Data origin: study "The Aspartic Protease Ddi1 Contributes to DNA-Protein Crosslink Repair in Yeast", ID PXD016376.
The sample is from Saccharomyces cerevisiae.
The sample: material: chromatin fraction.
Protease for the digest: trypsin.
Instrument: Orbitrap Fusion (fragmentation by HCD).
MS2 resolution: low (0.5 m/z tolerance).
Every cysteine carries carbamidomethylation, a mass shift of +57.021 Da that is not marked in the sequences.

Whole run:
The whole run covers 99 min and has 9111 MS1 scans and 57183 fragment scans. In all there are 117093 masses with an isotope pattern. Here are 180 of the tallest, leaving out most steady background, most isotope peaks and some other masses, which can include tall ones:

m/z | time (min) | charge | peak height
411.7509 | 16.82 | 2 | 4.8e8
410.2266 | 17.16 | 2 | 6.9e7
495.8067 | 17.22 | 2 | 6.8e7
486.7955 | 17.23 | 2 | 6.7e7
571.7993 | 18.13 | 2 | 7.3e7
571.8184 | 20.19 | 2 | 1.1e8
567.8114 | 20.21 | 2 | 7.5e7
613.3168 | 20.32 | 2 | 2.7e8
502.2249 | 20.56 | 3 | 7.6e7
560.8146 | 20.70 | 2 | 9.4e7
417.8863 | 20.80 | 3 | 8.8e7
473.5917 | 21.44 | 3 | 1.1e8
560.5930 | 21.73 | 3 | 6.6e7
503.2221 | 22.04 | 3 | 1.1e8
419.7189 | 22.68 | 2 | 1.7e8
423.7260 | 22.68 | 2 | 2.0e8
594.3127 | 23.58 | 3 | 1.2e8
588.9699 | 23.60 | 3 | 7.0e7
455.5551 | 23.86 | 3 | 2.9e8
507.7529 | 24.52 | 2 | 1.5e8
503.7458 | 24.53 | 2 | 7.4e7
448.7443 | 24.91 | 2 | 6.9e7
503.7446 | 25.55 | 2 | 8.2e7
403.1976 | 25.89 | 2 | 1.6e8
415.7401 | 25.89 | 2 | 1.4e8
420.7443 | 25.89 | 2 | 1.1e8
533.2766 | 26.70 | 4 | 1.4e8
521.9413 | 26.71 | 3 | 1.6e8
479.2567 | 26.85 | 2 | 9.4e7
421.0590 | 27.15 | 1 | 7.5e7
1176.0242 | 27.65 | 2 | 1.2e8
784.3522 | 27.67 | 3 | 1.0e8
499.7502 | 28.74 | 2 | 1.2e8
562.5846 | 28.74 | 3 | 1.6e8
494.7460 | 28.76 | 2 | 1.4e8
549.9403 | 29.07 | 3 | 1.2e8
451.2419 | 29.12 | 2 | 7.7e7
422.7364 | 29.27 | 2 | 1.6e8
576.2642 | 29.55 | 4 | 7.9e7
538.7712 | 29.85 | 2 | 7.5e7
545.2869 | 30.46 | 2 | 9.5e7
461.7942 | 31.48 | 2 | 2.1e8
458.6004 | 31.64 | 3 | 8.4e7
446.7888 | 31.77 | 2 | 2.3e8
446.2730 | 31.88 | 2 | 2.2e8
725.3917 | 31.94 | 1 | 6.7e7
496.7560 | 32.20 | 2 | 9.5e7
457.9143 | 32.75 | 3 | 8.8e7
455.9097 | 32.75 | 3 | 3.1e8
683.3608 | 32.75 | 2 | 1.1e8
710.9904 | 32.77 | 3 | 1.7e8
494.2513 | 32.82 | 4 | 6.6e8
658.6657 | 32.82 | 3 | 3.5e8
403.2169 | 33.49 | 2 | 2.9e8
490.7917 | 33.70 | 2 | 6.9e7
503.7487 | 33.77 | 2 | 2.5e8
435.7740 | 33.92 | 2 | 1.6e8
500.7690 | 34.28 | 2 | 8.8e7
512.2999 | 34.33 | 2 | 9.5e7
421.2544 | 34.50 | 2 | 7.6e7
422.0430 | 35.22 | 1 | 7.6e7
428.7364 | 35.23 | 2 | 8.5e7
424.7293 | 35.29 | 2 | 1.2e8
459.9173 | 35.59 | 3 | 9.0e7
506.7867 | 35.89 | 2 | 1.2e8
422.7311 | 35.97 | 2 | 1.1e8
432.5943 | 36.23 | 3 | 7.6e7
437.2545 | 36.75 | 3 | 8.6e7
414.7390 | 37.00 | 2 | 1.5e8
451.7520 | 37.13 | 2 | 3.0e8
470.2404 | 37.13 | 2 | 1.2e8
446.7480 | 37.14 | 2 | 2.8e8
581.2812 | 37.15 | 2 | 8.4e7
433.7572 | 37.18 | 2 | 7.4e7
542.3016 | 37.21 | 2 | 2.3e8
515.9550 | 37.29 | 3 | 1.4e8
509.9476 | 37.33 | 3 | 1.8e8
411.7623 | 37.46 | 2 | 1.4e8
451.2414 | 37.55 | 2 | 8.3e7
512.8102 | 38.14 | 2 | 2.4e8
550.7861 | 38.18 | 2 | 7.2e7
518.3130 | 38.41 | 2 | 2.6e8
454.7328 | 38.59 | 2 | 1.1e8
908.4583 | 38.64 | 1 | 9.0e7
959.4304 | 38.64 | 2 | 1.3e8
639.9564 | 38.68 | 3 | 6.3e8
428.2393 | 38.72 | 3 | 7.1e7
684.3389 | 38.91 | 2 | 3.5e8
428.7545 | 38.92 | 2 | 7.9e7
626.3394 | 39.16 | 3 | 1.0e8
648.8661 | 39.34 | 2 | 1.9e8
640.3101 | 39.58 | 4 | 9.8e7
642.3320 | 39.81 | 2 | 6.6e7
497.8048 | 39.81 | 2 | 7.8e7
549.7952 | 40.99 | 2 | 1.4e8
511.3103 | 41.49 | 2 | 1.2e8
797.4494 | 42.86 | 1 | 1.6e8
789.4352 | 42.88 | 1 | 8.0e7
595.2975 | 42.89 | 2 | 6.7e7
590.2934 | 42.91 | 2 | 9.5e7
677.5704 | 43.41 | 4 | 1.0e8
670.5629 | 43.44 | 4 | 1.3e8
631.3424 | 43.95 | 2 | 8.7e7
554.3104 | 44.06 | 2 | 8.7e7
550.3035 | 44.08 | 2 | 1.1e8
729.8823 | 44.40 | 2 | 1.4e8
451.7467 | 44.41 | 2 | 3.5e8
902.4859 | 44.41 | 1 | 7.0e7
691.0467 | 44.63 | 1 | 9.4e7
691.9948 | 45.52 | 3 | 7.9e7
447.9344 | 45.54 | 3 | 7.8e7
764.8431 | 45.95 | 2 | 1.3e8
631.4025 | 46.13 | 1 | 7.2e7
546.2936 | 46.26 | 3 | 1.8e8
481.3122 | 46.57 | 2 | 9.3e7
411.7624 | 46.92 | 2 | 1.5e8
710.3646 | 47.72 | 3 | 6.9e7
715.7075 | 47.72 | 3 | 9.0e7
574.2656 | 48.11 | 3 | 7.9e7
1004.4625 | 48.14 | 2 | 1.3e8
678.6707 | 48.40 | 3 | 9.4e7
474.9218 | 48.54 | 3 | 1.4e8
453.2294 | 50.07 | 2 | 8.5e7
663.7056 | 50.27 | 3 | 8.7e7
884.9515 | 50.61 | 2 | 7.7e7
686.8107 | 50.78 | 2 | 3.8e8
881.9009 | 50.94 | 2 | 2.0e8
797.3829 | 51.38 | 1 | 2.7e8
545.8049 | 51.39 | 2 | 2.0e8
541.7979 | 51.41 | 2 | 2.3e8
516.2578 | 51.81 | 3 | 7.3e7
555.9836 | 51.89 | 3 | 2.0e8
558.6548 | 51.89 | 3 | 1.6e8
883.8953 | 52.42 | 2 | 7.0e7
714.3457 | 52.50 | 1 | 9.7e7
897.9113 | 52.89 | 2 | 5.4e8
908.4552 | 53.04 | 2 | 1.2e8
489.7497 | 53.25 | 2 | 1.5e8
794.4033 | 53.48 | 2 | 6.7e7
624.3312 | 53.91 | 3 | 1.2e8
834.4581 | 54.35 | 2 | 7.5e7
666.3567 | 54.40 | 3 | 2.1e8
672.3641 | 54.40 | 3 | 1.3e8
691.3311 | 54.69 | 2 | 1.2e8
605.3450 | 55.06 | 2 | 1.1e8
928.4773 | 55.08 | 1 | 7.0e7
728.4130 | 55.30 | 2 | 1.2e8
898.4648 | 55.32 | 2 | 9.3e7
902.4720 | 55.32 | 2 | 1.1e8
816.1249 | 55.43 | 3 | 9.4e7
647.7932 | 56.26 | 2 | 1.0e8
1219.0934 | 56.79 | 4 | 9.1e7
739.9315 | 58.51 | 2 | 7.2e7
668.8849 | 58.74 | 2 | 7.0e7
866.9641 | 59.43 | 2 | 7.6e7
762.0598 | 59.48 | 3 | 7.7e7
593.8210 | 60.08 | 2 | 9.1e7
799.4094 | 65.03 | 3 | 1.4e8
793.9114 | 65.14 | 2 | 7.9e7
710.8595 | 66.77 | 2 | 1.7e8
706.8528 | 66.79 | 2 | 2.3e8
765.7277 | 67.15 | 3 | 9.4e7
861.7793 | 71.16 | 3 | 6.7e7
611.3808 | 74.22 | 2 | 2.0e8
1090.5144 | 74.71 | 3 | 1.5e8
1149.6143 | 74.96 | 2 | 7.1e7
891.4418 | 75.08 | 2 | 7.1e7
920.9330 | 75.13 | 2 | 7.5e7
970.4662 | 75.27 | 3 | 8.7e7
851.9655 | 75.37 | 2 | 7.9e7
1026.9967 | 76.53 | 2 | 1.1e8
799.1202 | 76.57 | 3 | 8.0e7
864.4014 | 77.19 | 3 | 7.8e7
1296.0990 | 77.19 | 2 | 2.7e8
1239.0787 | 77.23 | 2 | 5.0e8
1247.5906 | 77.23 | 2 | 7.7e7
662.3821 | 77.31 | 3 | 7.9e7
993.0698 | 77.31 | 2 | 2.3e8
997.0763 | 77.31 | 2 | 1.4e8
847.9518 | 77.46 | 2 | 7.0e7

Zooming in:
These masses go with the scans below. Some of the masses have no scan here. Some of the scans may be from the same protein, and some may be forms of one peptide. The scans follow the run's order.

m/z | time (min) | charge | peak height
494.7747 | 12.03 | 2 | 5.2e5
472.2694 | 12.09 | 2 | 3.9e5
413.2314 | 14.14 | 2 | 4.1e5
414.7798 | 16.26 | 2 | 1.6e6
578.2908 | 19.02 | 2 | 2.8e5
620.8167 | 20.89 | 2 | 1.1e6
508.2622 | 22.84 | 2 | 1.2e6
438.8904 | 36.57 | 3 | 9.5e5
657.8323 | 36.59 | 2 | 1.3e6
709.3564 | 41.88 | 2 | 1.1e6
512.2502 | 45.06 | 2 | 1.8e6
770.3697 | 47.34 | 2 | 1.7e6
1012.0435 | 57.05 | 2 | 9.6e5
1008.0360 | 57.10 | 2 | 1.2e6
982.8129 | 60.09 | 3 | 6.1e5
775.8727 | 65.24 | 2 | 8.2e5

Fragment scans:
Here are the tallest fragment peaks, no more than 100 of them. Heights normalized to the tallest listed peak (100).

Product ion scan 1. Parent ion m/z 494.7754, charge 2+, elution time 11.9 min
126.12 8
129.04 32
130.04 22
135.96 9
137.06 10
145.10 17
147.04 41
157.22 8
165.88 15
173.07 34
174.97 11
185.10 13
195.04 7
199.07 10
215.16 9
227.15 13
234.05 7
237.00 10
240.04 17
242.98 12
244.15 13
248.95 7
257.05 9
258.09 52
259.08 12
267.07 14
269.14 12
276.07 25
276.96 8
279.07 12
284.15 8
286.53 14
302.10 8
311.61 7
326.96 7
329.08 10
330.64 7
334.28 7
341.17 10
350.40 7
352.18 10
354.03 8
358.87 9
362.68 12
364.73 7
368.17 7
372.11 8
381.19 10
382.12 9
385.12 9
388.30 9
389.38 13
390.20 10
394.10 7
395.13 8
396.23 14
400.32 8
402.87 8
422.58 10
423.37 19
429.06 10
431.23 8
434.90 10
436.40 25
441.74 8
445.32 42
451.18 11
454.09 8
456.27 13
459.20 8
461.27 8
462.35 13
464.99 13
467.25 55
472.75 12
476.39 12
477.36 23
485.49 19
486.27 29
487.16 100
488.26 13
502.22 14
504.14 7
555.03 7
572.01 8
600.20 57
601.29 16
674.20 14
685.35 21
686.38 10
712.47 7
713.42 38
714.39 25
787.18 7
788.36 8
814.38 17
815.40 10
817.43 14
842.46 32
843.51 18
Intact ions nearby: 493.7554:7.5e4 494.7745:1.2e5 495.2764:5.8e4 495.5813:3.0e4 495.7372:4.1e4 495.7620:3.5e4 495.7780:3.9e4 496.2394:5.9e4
Explained peaks: 147.04: y1 +K; 276.07: y2 +E; 502.22: y4 +IL; 244.15: b2 +RS; 372.11: b3 +Q; 487.16: b4 +D; 600.20: b5 +I; 713.42: b6 +L; 842.46: b7 +E; 258.09: y2-H2O; 227.15: b2-NH3; 354.03: b3-H2O; 129.04: a1 or y1-H2O; 814.38: y7-H2O or a7; 488.26: b4 isotope; 601.29: b5 isotope; 843.51: b7 isotope
Leading candidate: RSQDILEK 90%; or KAERDLEK 5%
More than one peptide fits the precursor and some of the fragments.
From: Protein MLP1 (MLP1, Q02455)

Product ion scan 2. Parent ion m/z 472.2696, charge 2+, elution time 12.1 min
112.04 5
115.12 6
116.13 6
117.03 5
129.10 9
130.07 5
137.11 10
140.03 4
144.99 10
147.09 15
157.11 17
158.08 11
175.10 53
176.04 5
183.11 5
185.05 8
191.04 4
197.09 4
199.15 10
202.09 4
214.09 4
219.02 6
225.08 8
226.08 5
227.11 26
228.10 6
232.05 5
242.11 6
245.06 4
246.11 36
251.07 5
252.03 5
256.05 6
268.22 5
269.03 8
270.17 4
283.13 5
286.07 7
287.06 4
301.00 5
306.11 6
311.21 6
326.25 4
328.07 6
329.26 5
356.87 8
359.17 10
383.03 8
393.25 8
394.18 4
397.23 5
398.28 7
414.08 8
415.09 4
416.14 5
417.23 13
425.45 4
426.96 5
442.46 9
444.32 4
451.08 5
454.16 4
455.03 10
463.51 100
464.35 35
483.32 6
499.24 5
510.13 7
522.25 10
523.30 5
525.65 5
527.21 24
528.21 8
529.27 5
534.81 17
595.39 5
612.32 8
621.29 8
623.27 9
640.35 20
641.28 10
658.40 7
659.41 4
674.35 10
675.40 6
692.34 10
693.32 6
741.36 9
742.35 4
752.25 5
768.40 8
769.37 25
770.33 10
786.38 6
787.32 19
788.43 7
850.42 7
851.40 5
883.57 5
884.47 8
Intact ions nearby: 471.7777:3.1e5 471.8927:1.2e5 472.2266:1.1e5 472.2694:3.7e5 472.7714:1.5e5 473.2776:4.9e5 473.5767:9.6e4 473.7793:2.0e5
Explained peaks: 175.10: y1 +R; 417.23: y3 +LE; 674.35: y5 +QE; 787.32: y6 +I; 398.28: b3 +RIQ; 527.21: b4 +E; 640.35: b5 +L; 769.37: b6 +E; 157.11: y1-H2O; 623.27: b5-NH3; 129.10: a1; 242.11: a2; 741.36: a6; 463.51: parent-H2O++; 641.28: b5 isotope; 788.43: y6 isotope
Leading candidate: RIQELER 99%
From: Seventh homolog of septin 1 (SHS1, Q07657)

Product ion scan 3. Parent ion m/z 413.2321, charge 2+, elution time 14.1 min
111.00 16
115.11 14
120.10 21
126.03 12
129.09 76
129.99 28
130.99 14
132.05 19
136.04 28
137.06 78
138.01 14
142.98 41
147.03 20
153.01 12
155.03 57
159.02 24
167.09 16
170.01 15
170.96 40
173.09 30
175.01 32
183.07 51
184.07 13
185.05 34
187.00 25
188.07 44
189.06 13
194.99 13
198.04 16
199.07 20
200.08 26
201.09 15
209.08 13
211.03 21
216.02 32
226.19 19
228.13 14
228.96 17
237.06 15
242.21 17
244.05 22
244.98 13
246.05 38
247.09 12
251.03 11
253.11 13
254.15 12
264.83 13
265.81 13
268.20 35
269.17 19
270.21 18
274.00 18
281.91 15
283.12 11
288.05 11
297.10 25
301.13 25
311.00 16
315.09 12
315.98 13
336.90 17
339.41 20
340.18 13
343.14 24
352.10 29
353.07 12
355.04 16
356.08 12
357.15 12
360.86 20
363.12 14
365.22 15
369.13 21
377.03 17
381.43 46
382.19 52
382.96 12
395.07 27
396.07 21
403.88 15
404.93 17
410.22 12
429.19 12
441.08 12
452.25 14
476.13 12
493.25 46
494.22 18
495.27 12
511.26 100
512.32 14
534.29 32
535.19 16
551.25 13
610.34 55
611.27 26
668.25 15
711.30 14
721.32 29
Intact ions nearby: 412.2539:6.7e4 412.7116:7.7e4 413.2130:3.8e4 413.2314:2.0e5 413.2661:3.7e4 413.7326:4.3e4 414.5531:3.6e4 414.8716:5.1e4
Explained peaks: 155.03: y1 +K[Label:13C(6)15N(2)]; 268.20: y2 +L; 382.19: y3 +N; 511.26: y4 +E; 610.34: y5 +V; 711.30: y6 +T; 216.02: b2 +NT; 315.09: b3 +V; 137.06: y1-H2O; 365.22: y3-NH3; 198.04: b2-H2O; 199.07: b2-NH3; 297.10: b3-H2O; 188.07: a2; 512.32: y4 isotope; 611.27: y5 isotope
Leading candidate: NTVENLK[Label:13C(6)15N(2)] 99%
From: Heat shock protein homolog SSE2 (SSE2, P32590)

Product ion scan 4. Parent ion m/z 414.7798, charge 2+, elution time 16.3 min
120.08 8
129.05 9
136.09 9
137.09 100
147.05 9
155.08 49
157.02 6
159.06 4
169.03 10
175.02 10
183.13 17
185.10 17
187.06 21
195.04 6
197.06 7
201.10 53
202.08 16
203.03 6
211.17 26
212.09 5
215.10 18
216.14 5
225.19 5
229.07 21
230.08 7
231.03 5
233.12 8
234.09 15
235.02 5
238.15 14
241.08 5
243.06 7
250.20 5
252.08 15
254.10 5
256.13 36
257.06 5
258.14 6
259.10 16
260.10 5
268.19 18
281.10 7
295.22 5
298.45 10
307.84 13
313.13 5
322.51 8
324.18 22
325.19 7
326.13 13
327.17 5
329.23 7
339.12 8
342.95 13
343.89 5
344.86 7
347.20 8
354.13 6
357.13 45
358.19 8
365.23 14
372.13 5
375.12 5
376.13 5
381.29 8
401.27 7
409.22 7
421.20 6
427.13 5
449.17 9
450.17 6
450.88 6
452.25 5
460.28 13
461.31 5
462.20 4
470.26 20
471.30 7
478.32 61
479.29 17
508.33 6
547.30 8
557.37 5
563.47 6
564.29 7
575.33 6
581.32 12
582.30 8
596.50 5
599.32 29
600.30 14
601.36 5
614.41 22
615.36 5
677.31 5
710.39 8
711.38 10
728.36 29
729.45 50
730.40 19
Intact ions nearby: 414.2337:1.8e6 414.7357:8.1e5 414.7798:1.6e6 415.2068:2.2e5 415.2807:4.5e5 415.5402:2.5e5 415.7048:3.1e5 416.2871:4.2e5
Explained peaks: 155.08: y1 +K[Label:13C(6)15N(2)]; 268.19: y2 +L; 381.29: y3 +L; 478.32: y4 +P; 614.41: y5 +K[Label:13C(6)15N(2)]; 307.84: y5++; 729.45: y6 +D; 365.23: y6++; 215.10: b2 +VD; 137.09: y1-H2O; 250.20: y2-H2O; 197.06: b2-H2O; 187.06: a2; 479.29: y4 isotope; 615.36: y5 isotope; 730.40: y6 isotope
Leading candidate: VDK[Label:13C(6)15N(2)]PLLK[Label:13C(6)15N(2)] 99%
From: Large ribosomal subunit protein uL2B (RPL2B, P0CX46)

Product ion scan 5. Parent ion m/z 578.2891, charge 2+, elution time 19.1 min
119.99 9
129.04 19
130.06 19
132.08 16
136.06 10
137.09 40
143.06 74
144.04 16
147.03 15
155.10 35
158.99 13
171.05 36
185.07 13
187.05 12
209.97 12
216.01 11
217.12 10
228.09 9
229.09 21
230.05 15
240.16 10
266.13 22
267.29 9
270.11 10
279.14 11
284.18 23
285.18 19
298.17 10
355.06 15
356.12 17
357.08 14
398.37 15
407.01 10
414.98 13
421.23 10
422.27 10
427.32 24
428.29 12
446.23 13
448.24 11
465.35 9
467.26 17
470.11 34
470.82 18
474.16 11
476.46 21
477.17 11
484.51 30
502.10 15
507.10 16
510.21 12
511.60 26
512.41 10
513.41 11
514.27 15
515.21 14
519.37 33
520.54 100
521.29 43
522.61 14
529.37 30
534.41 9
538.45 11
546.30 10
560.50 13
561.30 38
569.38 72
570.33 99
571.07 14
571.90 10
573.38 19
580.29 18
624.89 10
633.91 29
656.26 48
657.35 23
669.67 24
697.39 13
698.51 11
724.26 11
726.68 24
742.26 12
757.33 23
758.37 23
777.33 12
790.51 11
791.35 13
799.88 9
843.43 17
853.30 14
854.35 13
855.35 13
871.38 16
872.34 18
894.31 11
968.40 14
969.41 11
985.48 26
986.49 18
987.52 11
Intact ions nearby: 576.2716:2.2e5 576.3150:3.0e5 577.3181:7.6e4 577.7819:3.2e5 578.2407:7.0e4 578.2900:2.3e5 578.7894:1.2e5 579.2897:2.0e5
Explained peaks: 155.10: y1 +K[Label:13C(6)15N(2)]; 284.18: y2 +E; 470.11: y4 +GE; 656.26: y6 +SV; 757.33: y7 +T; 871.38: y8 +N; 985.48: y9 +N; 171.05: b2 +GL; 872.34: b9; 137.09: y1-H2O; 266.13: y2-H2O; 968.40: y9-NH3; 143.06: a2; 657.35: y6 isotope; 969.41: y9-NH3 isotope; 986.49: y9 isotope
Leading candidate: GLNNTSVGEEK[Label:13C(6)15N(2)] 99%
From: Putative glucokinase-2 (EMI2, Q04409)

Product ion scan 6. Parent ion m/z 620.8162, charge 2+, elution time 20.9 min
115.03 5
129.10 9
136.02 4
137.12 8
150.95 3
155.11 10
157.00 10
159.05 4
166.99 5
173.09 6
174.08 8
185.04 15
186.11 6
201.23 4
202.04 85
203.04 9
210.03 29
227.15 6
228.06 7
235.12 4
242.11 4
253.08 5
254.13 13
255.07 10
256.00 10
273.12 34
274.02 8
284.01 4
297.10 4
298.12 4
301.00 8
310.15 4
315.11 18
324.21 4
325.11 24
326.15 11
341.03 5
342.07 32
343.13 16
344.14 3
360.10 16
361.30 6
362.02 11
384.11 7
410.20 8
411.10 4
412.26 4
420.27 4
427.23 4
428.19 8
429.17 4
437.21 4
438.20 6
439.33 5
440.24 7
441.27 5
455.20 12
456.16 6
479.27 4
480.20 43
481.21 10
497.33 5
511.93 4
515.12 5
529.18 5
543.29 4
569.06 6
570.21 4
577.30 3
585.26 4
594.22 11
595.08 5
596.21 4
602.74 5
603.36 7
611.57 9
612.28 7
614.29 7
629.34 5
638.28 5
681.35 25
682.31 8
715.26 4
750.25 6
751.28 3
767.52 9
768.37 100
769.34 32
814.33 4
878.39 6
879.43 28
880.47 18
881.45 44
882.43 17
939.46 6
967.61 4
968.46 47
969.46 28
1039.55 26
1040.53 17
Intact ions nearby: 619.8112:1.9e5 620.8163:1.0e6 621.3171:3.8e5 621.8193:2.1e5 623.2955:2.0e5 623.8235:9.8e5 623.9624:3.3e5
Explained peaks: 155.11: y1 +K[Label:13C(6)15N(2)]; 254.13: y2 +V; 480.20: y4 +PE; 594.22: y5 +N; 681.35: y6 +S; 768.37: y7 +S; 881.45: y8 +I; 968.46: y9 +S; 1039.55: y10 +A; 202.04: b2 +SN; 273.12: b3 +A; 360.10: b4 +S; 137.12: y1-H2O; 750.25: y7-H2O; 185.04: b2-NH3; 342.07: b4-H2O; 455.20: b5-H2O; 543.29: b6-NH3; 629.34: b7-H2O; 174.08: a2; 481.21: y4 isotope; 595.08: y5 isotope; 682.31: y6 isotope; 769.34: y7 isotope; 882.43: y8 isotope; 969.46: y9 isotope; 1040.53: y10 isotope
Leading candidate: SNASISSNPEVK[Label:13C(6)15N(2)] 99%
From: Seventh homolog of septin 1 (SHS1, Q07657)

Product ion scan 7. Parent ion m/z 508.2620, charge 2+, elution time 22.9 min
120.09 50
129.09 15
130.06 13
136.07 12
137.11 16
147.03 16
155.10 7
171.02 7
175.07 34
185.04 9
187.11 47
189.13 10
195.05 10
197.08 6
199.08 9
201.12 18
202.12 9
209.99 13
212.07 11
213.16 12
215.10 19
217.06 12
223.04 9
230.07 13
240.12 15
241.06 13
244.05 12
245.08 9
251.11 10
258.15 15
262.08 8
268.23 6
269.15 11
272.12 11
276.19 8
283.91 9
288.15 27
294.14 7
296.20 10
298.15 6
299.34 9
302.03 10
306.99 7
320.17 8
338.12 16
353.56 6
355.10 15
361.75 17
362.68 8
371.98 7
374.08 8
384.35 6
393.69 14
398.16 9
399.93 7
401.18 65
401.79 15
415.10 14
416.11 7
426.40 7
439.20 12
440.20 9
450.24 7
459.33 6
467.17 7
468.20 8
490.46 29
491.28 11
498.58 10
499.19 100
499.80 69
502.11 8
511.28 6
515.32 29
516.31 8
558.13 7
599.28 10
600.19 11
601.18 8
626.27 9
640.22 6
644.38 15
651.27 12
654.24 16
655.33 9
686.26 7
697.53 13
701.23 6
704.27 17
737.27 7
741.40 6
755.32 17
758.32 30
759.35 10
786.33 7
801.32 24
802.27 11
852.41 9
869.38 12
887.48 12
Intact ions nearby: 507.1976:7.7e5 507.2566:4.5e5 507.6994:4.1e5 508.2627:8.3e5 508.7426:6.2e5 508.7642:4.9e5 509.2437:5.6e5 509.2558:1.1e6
Explained peaks: 175.07: y1 +R; 288.15: y2 +I; 401.18: y3 +L; 515.32: y4 +N; 644.38: y5 +E; 758.32: y6 +N; 887.48: y7 +E; 371.98: b3 +QEN; 741.40: y6-NH3; 869.38: y7-H2O; 240.12: b2-H2O; 355.10: b3-NH3; 230.07: a2; 258.15: b2 or y4++; 499.19: parent-H2O++; 516.31: y4 isotope; 759.35: y6 isotope
Leading candidate: QENENLIR 99%
From: Seventh homolog of septin 1 (SHS1, Q07657)

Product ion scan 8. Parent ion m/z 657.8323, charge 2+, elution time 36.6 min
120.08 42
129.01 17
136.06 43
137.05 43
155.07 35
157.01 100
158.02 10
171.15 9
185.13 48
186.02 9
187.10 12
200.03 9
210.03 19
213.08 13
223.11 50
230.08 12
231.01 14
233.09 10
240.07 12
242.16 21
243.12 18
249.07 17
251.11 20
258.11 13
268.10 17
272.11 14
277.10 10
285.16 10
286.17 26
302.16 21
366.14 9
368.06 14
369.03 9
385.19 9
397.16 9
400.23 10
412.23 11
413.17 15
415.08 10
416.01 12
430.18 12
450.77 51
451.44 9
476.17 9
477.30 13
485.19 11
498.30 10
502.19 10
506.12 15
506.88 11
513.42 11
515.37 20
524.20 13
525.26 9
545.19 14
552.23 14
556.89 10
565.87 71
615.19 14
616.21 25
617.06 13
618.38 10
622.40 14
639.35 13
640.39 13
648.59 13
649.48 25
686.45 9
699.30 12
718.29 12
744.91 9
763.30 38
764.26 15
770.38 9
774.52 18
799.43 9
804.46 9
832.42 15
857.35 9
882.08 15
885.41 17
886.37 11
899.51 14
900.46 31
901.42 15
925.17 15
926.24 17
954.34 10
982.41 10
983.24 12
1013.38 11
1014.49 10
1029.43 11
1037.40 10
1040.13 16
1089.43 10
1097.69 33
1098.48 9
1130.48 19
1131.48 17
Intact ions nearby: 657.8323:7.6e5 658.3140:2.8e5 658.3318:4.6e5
Explained peaks: 155.07: y1 +K[Label:13C(6)15N(2)]; 302.16: y2 +F; 430.18: y3 +Q; 545.19: y4 +D; 616.21: y5 +A; 763.30: y6 +F; 900.46: y7 +H; 450.77: y7++; 1029.43: y8 +E; 515.37: y8++; 1130.48: y9 +T; 565.87: y9++; 622.40: y10++ +I; 185.13: b2 +AI; 286.17: b3 +T; 415.08: b4 +E; 552.23: b5 +H; 699.30: b6 +F; 770.38: b7 +A; 885.41: b8 +D; 1013.38: b9 +Q; 137.05: y1-H2O; 285.16: y2-NH3; 412.23: y3-H2O; 413.17: y3-NH3; 268.10: b3-H2O; 397.16: b4-H2O; 157.01: a2; 258.11: a3; 120.08: immonium F; 764.26: y6 isotope; 886.37: b8 isotope; 901.42: y7 isotope; 1131.48: y9 isotope
Leading candidate: AITEHFADQFK[Label:13C(6)15N(2)] 99%
From: Heat shock protein homolog SSE2 (SSE2, P32590)

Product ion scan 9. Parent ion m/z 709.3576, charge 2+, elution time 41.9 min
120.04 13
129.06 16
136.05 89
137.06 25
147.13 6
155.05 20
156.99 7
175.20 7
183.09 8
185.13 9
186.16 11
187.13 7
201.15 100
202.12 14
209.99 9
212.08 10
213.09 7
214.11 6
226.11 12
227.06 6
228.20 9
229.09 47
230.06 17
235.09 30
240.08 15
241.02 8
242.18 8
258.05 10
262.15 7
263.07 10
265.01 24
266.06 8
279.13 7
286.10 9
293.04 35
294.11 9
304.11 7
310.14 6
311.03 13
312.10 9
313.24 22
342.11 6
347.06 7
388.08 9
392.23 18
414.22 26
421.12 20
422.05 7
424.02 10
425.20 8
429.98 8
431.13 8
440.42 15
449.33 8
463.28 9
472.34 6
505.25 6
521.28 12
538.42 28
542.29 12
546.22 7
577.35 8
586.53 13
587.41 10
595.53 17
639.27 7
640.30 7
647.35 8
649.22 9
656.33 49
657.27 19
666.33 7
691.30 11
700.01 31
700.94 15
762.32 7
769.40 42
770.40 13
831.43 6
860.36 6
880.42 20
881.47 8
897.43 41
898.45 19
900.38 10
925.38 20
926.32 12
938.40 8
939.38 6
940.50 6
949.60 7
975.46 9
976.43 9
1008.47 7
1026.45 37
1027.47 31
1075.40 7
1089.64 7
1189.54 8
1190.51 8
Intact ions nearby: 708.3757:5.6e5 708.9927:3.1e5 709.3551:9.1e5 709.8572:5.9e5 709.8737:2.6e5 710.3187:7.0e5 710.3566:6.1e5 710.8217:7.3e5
Explained peaks: 155.05: y1 +K[Label:13C(6)15N(2)]; 226.11: y2 +A; 313.24: y3 +S; 414.22: y4 +T; 542.29: y5 +Q; 656.33: y6 +N; 769.40: y7 +L; 897.43: y8 +Q; 449.33: y8++; 1026.45: y9 +E; 1189.54: y10 +Y; 595.53: y10++; 229.09: b2 +DI; 392.23: b3 +Y; 521.28: b4 +E; 649.22: b5 +Q; 762.32: b6 +L; 639.27: y6-NH3; 880.42: y8-NH3; 1008.47: y9-H2O; 201.15: a2; 976.43: a8; 700.01: parent-H2O++; 136.05: immonium Y; 657.27: y6 isotope; 770.40: y7 isotope; 881.47: y8-NH3 isotope; 898.45: y8 isotope
Leading candidate: DIYEQLNQTSAK[Label:13C(6)15N(2)] 99%
From: D-3-phosphoglycerate dehydrogenase 1 (SER3, P40054)

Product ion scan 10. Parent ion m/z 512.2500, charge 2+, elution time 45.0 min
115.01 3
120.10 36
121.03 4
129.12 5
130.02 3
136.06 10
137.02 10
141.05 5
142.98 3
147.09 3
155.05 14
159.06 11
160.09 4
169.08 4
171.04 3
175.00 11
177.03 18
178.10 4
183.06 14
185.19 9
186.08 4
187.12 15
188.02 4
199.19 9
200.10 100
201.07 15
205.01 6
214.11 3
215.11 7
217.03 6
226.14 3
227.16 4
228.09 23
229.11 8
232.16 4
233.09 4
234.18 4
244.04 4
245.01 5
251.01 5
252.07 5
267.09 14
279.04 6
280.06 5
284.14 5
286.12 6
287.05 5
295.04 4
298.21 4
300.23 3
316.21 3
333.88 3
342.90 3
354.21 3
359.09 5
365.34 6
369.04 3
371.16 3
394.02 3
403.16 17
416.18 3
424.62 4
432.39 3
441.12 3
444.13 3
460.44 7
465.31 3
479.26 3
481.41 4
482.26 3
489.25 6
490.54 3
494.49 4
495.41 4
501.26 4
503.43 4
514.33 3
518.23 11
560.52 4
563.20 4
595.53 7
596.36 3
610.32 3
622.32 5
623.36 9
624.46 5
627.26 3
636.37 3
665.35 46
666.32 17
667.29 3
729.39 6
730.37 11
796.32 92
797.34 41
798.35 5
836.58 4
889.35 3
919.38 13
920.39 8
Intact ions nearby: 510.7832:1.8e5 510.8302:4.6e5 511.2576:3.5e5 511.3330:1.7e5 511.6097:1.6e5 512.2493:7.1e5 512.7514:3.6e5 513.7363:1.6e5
Explained peaks: 175.00: y1 +R; 403.16: y3 +VE; 518.23: y4 +D; 665.35: y5 +F; 796.32: y6 +M; 228.09: b2 +NI; 359.09: b3 +M; 286.12: y2-H2O; 489.25: b4-NH3; 200.10: a2; 120.10: immonium F; 666.32: y5 isotope; 797.34: y6 isotope
Leading candidate: NIMFDVER 99%
From: Seventh homolog of septin 1 (SHS1, Q07657)

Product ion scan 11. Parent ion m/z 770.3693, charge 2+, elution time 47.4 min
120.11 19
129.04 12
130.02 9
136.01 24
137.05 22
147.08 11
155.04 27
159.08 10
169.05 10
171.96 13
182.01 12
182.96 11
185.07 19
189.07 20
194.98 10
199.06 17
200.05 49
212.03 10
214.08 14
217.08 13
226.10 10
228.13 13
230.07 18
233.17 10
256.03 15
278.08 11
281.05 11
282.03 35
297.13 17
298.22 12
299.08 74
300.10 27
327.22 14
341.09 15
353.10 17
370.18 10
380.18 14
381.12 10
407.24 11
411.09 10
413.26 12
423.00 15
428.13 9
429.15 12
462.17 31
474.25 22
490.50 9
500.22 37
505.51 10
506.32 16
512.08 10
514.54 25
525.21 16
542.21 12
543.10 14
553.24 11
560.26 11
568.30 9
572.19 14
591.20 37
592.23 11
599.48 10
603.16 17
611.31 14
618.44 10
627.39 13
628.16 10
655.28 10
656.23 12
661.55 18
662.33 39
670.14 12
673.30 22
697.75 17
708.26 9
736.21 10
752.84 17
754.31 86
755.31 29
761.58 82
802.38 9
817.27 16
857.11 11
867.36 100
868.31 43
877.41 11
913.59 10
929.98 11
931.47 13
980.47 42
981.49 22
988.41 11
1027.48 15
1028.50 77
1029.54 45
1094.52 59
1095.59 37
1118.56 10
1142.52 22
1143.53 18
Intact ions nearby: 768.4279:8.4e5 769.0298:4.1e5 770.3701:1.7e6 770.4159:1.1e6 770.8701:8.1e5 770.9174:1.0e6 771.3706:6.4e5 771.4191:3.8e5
Explained peaks: 185.07: y1 +R[Label:13C(6)15N(4)]; 462.17: y3 +NY; 591.20: y4 +E; 754.31: y5 +Y; 867.36: y6 +L; 980.47: y7 +L; 1094.52: y8 +N; 662.33: y10++ +TQ; 217.08: b2 +DT; 560.26: b5 +TQN; 673.30: b6 +L; 199.06: b2-H2O; 428.13: b4-H2O; 429.15: b4-NH3; 542.21: b5-H2O; 543.10: b5-NH3; 655.28: b6-H2O; 656.23: b6-NH3; 189.07: a2; 761.58: parent-H2O++; 136.01: immonium Y; 592.23: y4 isotope; 755.31: y5 isotope; 868.31: y6 isotope; 981.49: y7 isotope; 1095.59: y8 isotope
Leading candidate: DTTQNLLYENYR[Label:13C(6)15N(4)] 99%
From: Seventh homolog of septin 1 (SHS1, Q07657)

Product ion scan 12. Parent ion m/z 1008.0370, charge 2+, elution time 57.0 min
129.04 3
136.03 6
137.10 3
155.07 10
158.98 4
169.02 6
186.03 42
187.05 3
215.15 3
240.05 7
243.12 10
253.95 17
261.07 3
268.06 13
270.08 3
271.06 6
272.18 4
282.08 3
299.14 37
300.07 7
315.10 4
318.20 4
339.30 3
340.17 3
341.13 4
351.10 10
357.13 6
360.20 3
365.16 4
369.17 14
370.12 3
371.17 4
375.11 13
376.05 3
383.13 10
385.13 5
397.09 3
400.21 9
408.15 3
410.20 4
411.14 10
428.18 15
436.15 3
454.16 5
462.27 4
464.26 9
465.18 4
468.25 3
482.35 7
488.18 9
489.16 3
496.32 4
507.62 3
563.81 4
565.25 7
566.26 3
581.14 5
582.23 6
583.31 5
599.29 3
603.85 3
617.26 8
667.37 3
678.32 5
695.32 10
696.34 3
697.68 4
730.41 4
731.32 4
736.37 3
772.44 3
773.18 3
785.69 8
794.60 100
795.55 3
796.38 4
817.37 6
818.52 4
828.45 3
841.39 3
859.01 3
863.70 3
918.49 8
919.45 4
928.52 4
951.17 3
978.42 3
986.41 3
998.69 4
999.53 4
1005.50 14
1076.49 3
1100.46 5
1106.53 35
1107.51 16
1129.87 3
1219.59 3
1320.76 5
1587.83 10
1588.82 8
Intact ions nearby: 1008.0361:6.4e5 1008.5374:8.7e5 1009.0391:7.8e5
Explained peaks: 261.07: y2 +NK; 318.20: y3 +G; 375.11: y4 +G; 488.18: y5 +L; 617.26: y6 +E; 730.41: y7 +L; 817.37: y8 +S; 918.49: y9 +T; 1005.50: y10 +S; 1106.53: y11 +T; 1219.59: y12 +I; 1320.76: y13 +T; 1587.83: y16 +PGI; 794.60: y16++; 859.01: y17++ +E; 186.03: b2 +AN; 299.14: b3 +L; 428.18: b4 +E; 582.23: b6 +PG; 695.32: b7 +I; 796.38: b8 +T; 129.04: y1-H2O; 243.12: y2-H2O; 357.13: y4-H2O; 599.29: y6-H2O; 785.69: y16-H2O++; 169.02: b2-NH3; 282.08: b3-NH3; 410.20: b4-H2O; 411.14: b4-NH3; 565.25: b6-NH3; 678.32: b7-NH3; 271.06: a3; 400.21: a4; 667.37: a7; 376.05: y4 isotope; 489.16: y5 isotope; 566.26: b6-NH3 isotope; 696.34: b7 isotope; 919.45: y9 isotope; 1107.51: y11 isotope; 1588.82: y16 isotope
Leading candidate: ANLEPGITITSTSLELGGNK 99%
From: Seventh homolog of septin 1 (SHS1, Q07657)

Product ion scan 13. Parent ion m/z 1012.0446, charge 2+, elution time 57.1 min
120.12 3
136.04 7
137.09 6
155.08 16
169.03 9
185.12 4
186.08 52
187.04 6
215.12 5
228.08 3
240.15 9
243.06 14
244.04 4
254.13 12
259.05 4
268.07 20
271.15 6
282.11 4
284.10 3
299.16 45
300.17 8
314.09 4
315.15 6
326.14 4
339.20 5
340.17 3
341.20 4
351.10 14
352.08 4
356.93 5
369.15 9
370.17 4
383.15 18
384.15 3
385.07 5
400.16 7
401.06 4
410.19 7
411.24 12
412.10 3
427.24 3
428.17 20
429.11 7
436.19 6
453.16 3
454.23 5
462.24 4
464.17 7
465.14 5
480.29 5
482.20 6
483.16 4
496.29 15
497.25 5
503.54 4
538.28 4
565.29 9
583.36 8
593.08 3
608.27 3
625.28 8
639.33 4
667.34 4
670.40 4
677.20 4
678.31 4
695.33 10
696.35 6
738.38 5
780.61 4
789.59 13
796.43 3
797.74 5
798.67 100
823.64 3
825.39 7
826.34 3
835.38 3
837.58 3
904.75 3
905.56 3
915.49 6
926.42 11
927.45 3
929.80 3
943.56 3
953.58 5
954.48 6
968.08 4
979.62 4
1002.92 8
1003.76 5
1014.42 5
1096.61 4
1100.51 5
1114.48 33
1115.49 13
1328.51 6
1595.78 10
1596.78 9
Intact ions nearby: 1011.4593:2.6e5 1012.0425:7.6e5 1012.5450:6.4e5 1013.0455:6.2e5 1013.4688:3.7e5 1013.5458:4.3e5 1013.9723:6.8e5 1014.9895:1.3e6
Against scan 12, this peptide measures about 8.02 Da heavier. Shared peaks include scan 12's b2, b3, b4, b7 and b8. Moved by the same mass: that scan's y3 to 326.14, y4 to 383.15, y5 to 496.29, y6 to 625.28, y7 to 738.38.
Explained peaks: 155.08: y1 +K[Label:13C(6)15N(2)]; 326.14: y3 +GN; 383.15: y4 +G; 496.29: y5 +L; 625.28: y6 +E; 738.38: y7 +L; 825.39: y8 +S; 926.42: y9 +T; 1114.48: y11 +TS; 1595.78: y16; 798.67: y16++; 186.08: b2 +AN; 299.16: b3 +L; 428.17: b4 +E; 695.33: b7 +PGI; 796.43: b8 +T; 608.27: y6-NH3; 1096.61: y11-H2O; 789.59: y16-H2O++; 169.03: b2-NH3; 282.11: b3-NH3; 410.19: b4-H2O; 411.24: b4-NH3; 565.29: b6-NH3; 678.31: b7-NH3; 271.15: a3; 400.16: a4; 667.34: a7; 384.15: y4 isotope; 412.10: b4-NH3 isotope; 429.11: b4 isotope; 826.34: y8 isotope; 927.45: y9 isotope; 1115.49: y11 isotope; 1596.78: y16 isotope
Leading candidate: ANLEPGITITSTSLELGGNK[Label:13C(6)15N(2)] 99%
From: Seventh homolog of septin 1 (SHS1, Q07657)

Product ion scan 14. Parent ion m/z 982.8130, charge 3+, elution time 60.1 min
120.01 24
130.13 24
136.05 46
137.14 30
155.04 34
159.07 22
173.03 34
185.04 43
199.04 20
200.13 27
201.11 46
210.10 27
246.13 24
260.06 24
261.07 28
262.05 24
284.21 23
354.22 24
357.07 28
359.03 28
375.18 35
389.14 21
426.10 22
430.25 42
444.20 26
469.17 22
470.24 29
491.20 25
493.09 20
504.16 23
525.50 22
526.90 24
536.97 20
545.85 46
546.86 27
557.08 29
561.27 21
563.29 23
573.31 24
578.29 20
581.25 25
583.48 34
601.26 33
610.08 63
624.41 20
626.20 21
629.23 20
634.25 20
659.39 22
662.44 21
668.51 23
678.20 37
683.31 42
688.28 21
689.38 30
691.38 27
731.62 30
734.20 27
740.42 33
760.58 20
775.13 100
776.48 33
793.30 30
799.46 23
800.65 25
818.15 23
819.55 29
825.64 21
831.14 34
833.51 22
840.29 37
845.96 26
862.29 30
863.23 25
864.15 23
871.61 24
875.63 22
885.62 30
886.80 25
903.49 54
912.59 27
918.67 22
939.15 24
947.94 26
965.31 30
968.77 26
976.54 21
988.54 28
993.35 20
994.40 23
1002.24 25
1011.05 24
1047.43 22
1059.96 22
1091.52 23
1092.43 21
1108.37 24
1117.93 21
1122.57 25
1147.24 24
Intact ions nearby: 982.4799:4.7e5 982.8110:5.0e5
Explained peaks: -
Leading candidate: none found

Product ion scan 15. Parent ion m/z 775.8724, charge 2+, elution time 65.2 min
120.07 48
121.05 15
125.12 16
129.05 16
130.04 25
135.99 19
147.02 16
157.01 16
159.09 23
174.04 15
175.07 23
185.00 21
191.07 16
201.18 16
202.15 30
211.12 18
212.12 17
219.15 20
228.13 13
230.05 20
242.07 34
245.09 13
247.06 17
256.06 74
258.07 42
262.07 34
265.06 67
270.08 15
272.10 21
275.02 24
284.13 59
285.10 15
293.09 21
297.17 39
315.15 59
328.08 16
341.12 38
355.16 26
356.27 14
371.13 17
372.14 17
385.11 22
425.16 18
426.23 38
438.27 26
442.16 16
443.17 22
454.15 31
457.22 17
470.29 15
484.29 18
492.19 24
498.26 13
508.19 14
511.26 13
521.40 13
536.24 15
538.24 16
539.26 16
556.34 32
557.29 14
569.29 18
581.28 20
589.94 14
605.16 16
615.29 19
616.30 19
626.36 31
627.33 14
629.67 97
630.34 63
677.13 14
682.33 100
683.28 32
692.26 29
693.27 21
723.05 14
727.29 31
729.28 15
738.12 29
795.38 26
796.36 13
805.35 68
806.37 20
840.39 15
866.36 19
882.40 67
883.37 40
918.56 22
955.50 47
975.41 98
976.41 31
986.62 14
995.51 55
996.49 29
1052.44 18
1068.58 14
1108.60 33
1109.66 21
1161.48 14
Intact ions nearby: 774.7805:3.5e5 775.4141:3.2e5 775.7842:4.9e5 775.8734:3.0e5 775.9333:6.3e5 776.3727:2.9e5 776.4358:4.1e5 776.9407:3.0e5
Explained peaks: 147.02: y1 +K; 262.07: y2 +D; 492.19: y4 +DD; 605.16: y5 +I; 692.26: y6 +S; 805.35: y7 +I; 918.56: y8 +I; 975.41: y9 +G; 1161.48: y10 +W; 581.28: y10++; 629.67: y11++ +P; 293.09: b2 +EY; 129.05: y1-H2O; 130.04: y1-NH3; 245.09: y2-NH3; 275.02: b2-H2O; 372.14: b3-H2O; 615.29: b5-H2O; 265.06: a2; 135.99: immonium Y; 159.09: immonium W; 806.37: y7 isotope; 976.41: y9 isotope
Leading candidate: EYPWGIISIDDDK 99%
From: Seventh homolog of septin 1 (SHS1, Q07657)

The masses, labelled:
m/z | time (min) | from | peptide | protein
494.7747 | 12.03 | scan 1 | RSQDILEK | MLP1
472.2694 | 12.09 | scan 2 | RIQELER | SHS1
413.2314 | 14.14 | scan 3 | NTVENLK[Label:13C(6)15N(2)] | SSE2
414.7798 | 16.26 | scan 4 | VDK[Label:13C(6)15N(2)]PLLK[Label:13C(6)15N(2)] | RPL2B
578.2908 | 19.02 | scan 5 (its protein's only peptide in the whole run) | GLNNTSVGEEK[Label:13C(6)15N(2)] | EMI2 (rests on one peptide)
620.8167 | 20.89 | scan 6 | SNASISSNPEVK[Label:13C(6)15N(2)] | SHS1
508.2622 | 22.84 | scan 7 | QENENLIR | SHS1
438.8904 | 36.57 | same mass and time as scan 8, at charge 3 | AITEHFADQFK[Label:13C(6)15N(2)] | SSE2
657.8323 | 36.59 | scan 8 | AITEHFADQFK[Label:13C(6)15N(2)] | SSE2
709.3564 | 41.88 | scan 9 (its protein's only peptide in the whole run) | DIYEQLNQTSAK[Label:13C(6)15N(2)] | SER3 (rests on one peptide)
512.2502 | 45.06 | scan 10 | NIMFDVER | SHS1
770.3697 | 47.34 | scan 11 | DTTQNLLYENYR[Label:13C(6)15N(4)] | SHS1
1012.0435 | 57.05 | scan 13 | ANLEPGITITSTSLELGGNK[Label:13C(6)15N(2)] | SHS1
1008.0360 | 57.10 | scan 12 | ANLEPGITITSTSLELGGNK | SHS1
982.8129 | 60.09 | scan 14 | unknown | -
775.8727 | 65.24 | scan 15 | EYPWGIISIDDDK | SHS1

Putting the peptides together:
- Scans 2, 6, 7, 10, 11, 12, 13 and 15: 7 peptides of Seventh homolog of septin 1 (SHS1, Q07657). These scans cover residues 58-69, 97-116, 233-240, 289-301, 322-333, 427-434 and 493-499 of its 551 residues.
- Scans 3 and 8: 2 peptides of Heat shock protein homolog SSE2 (SSE2, P32590). These scans cover residues 63-69 and 240-250 of its 693 residues.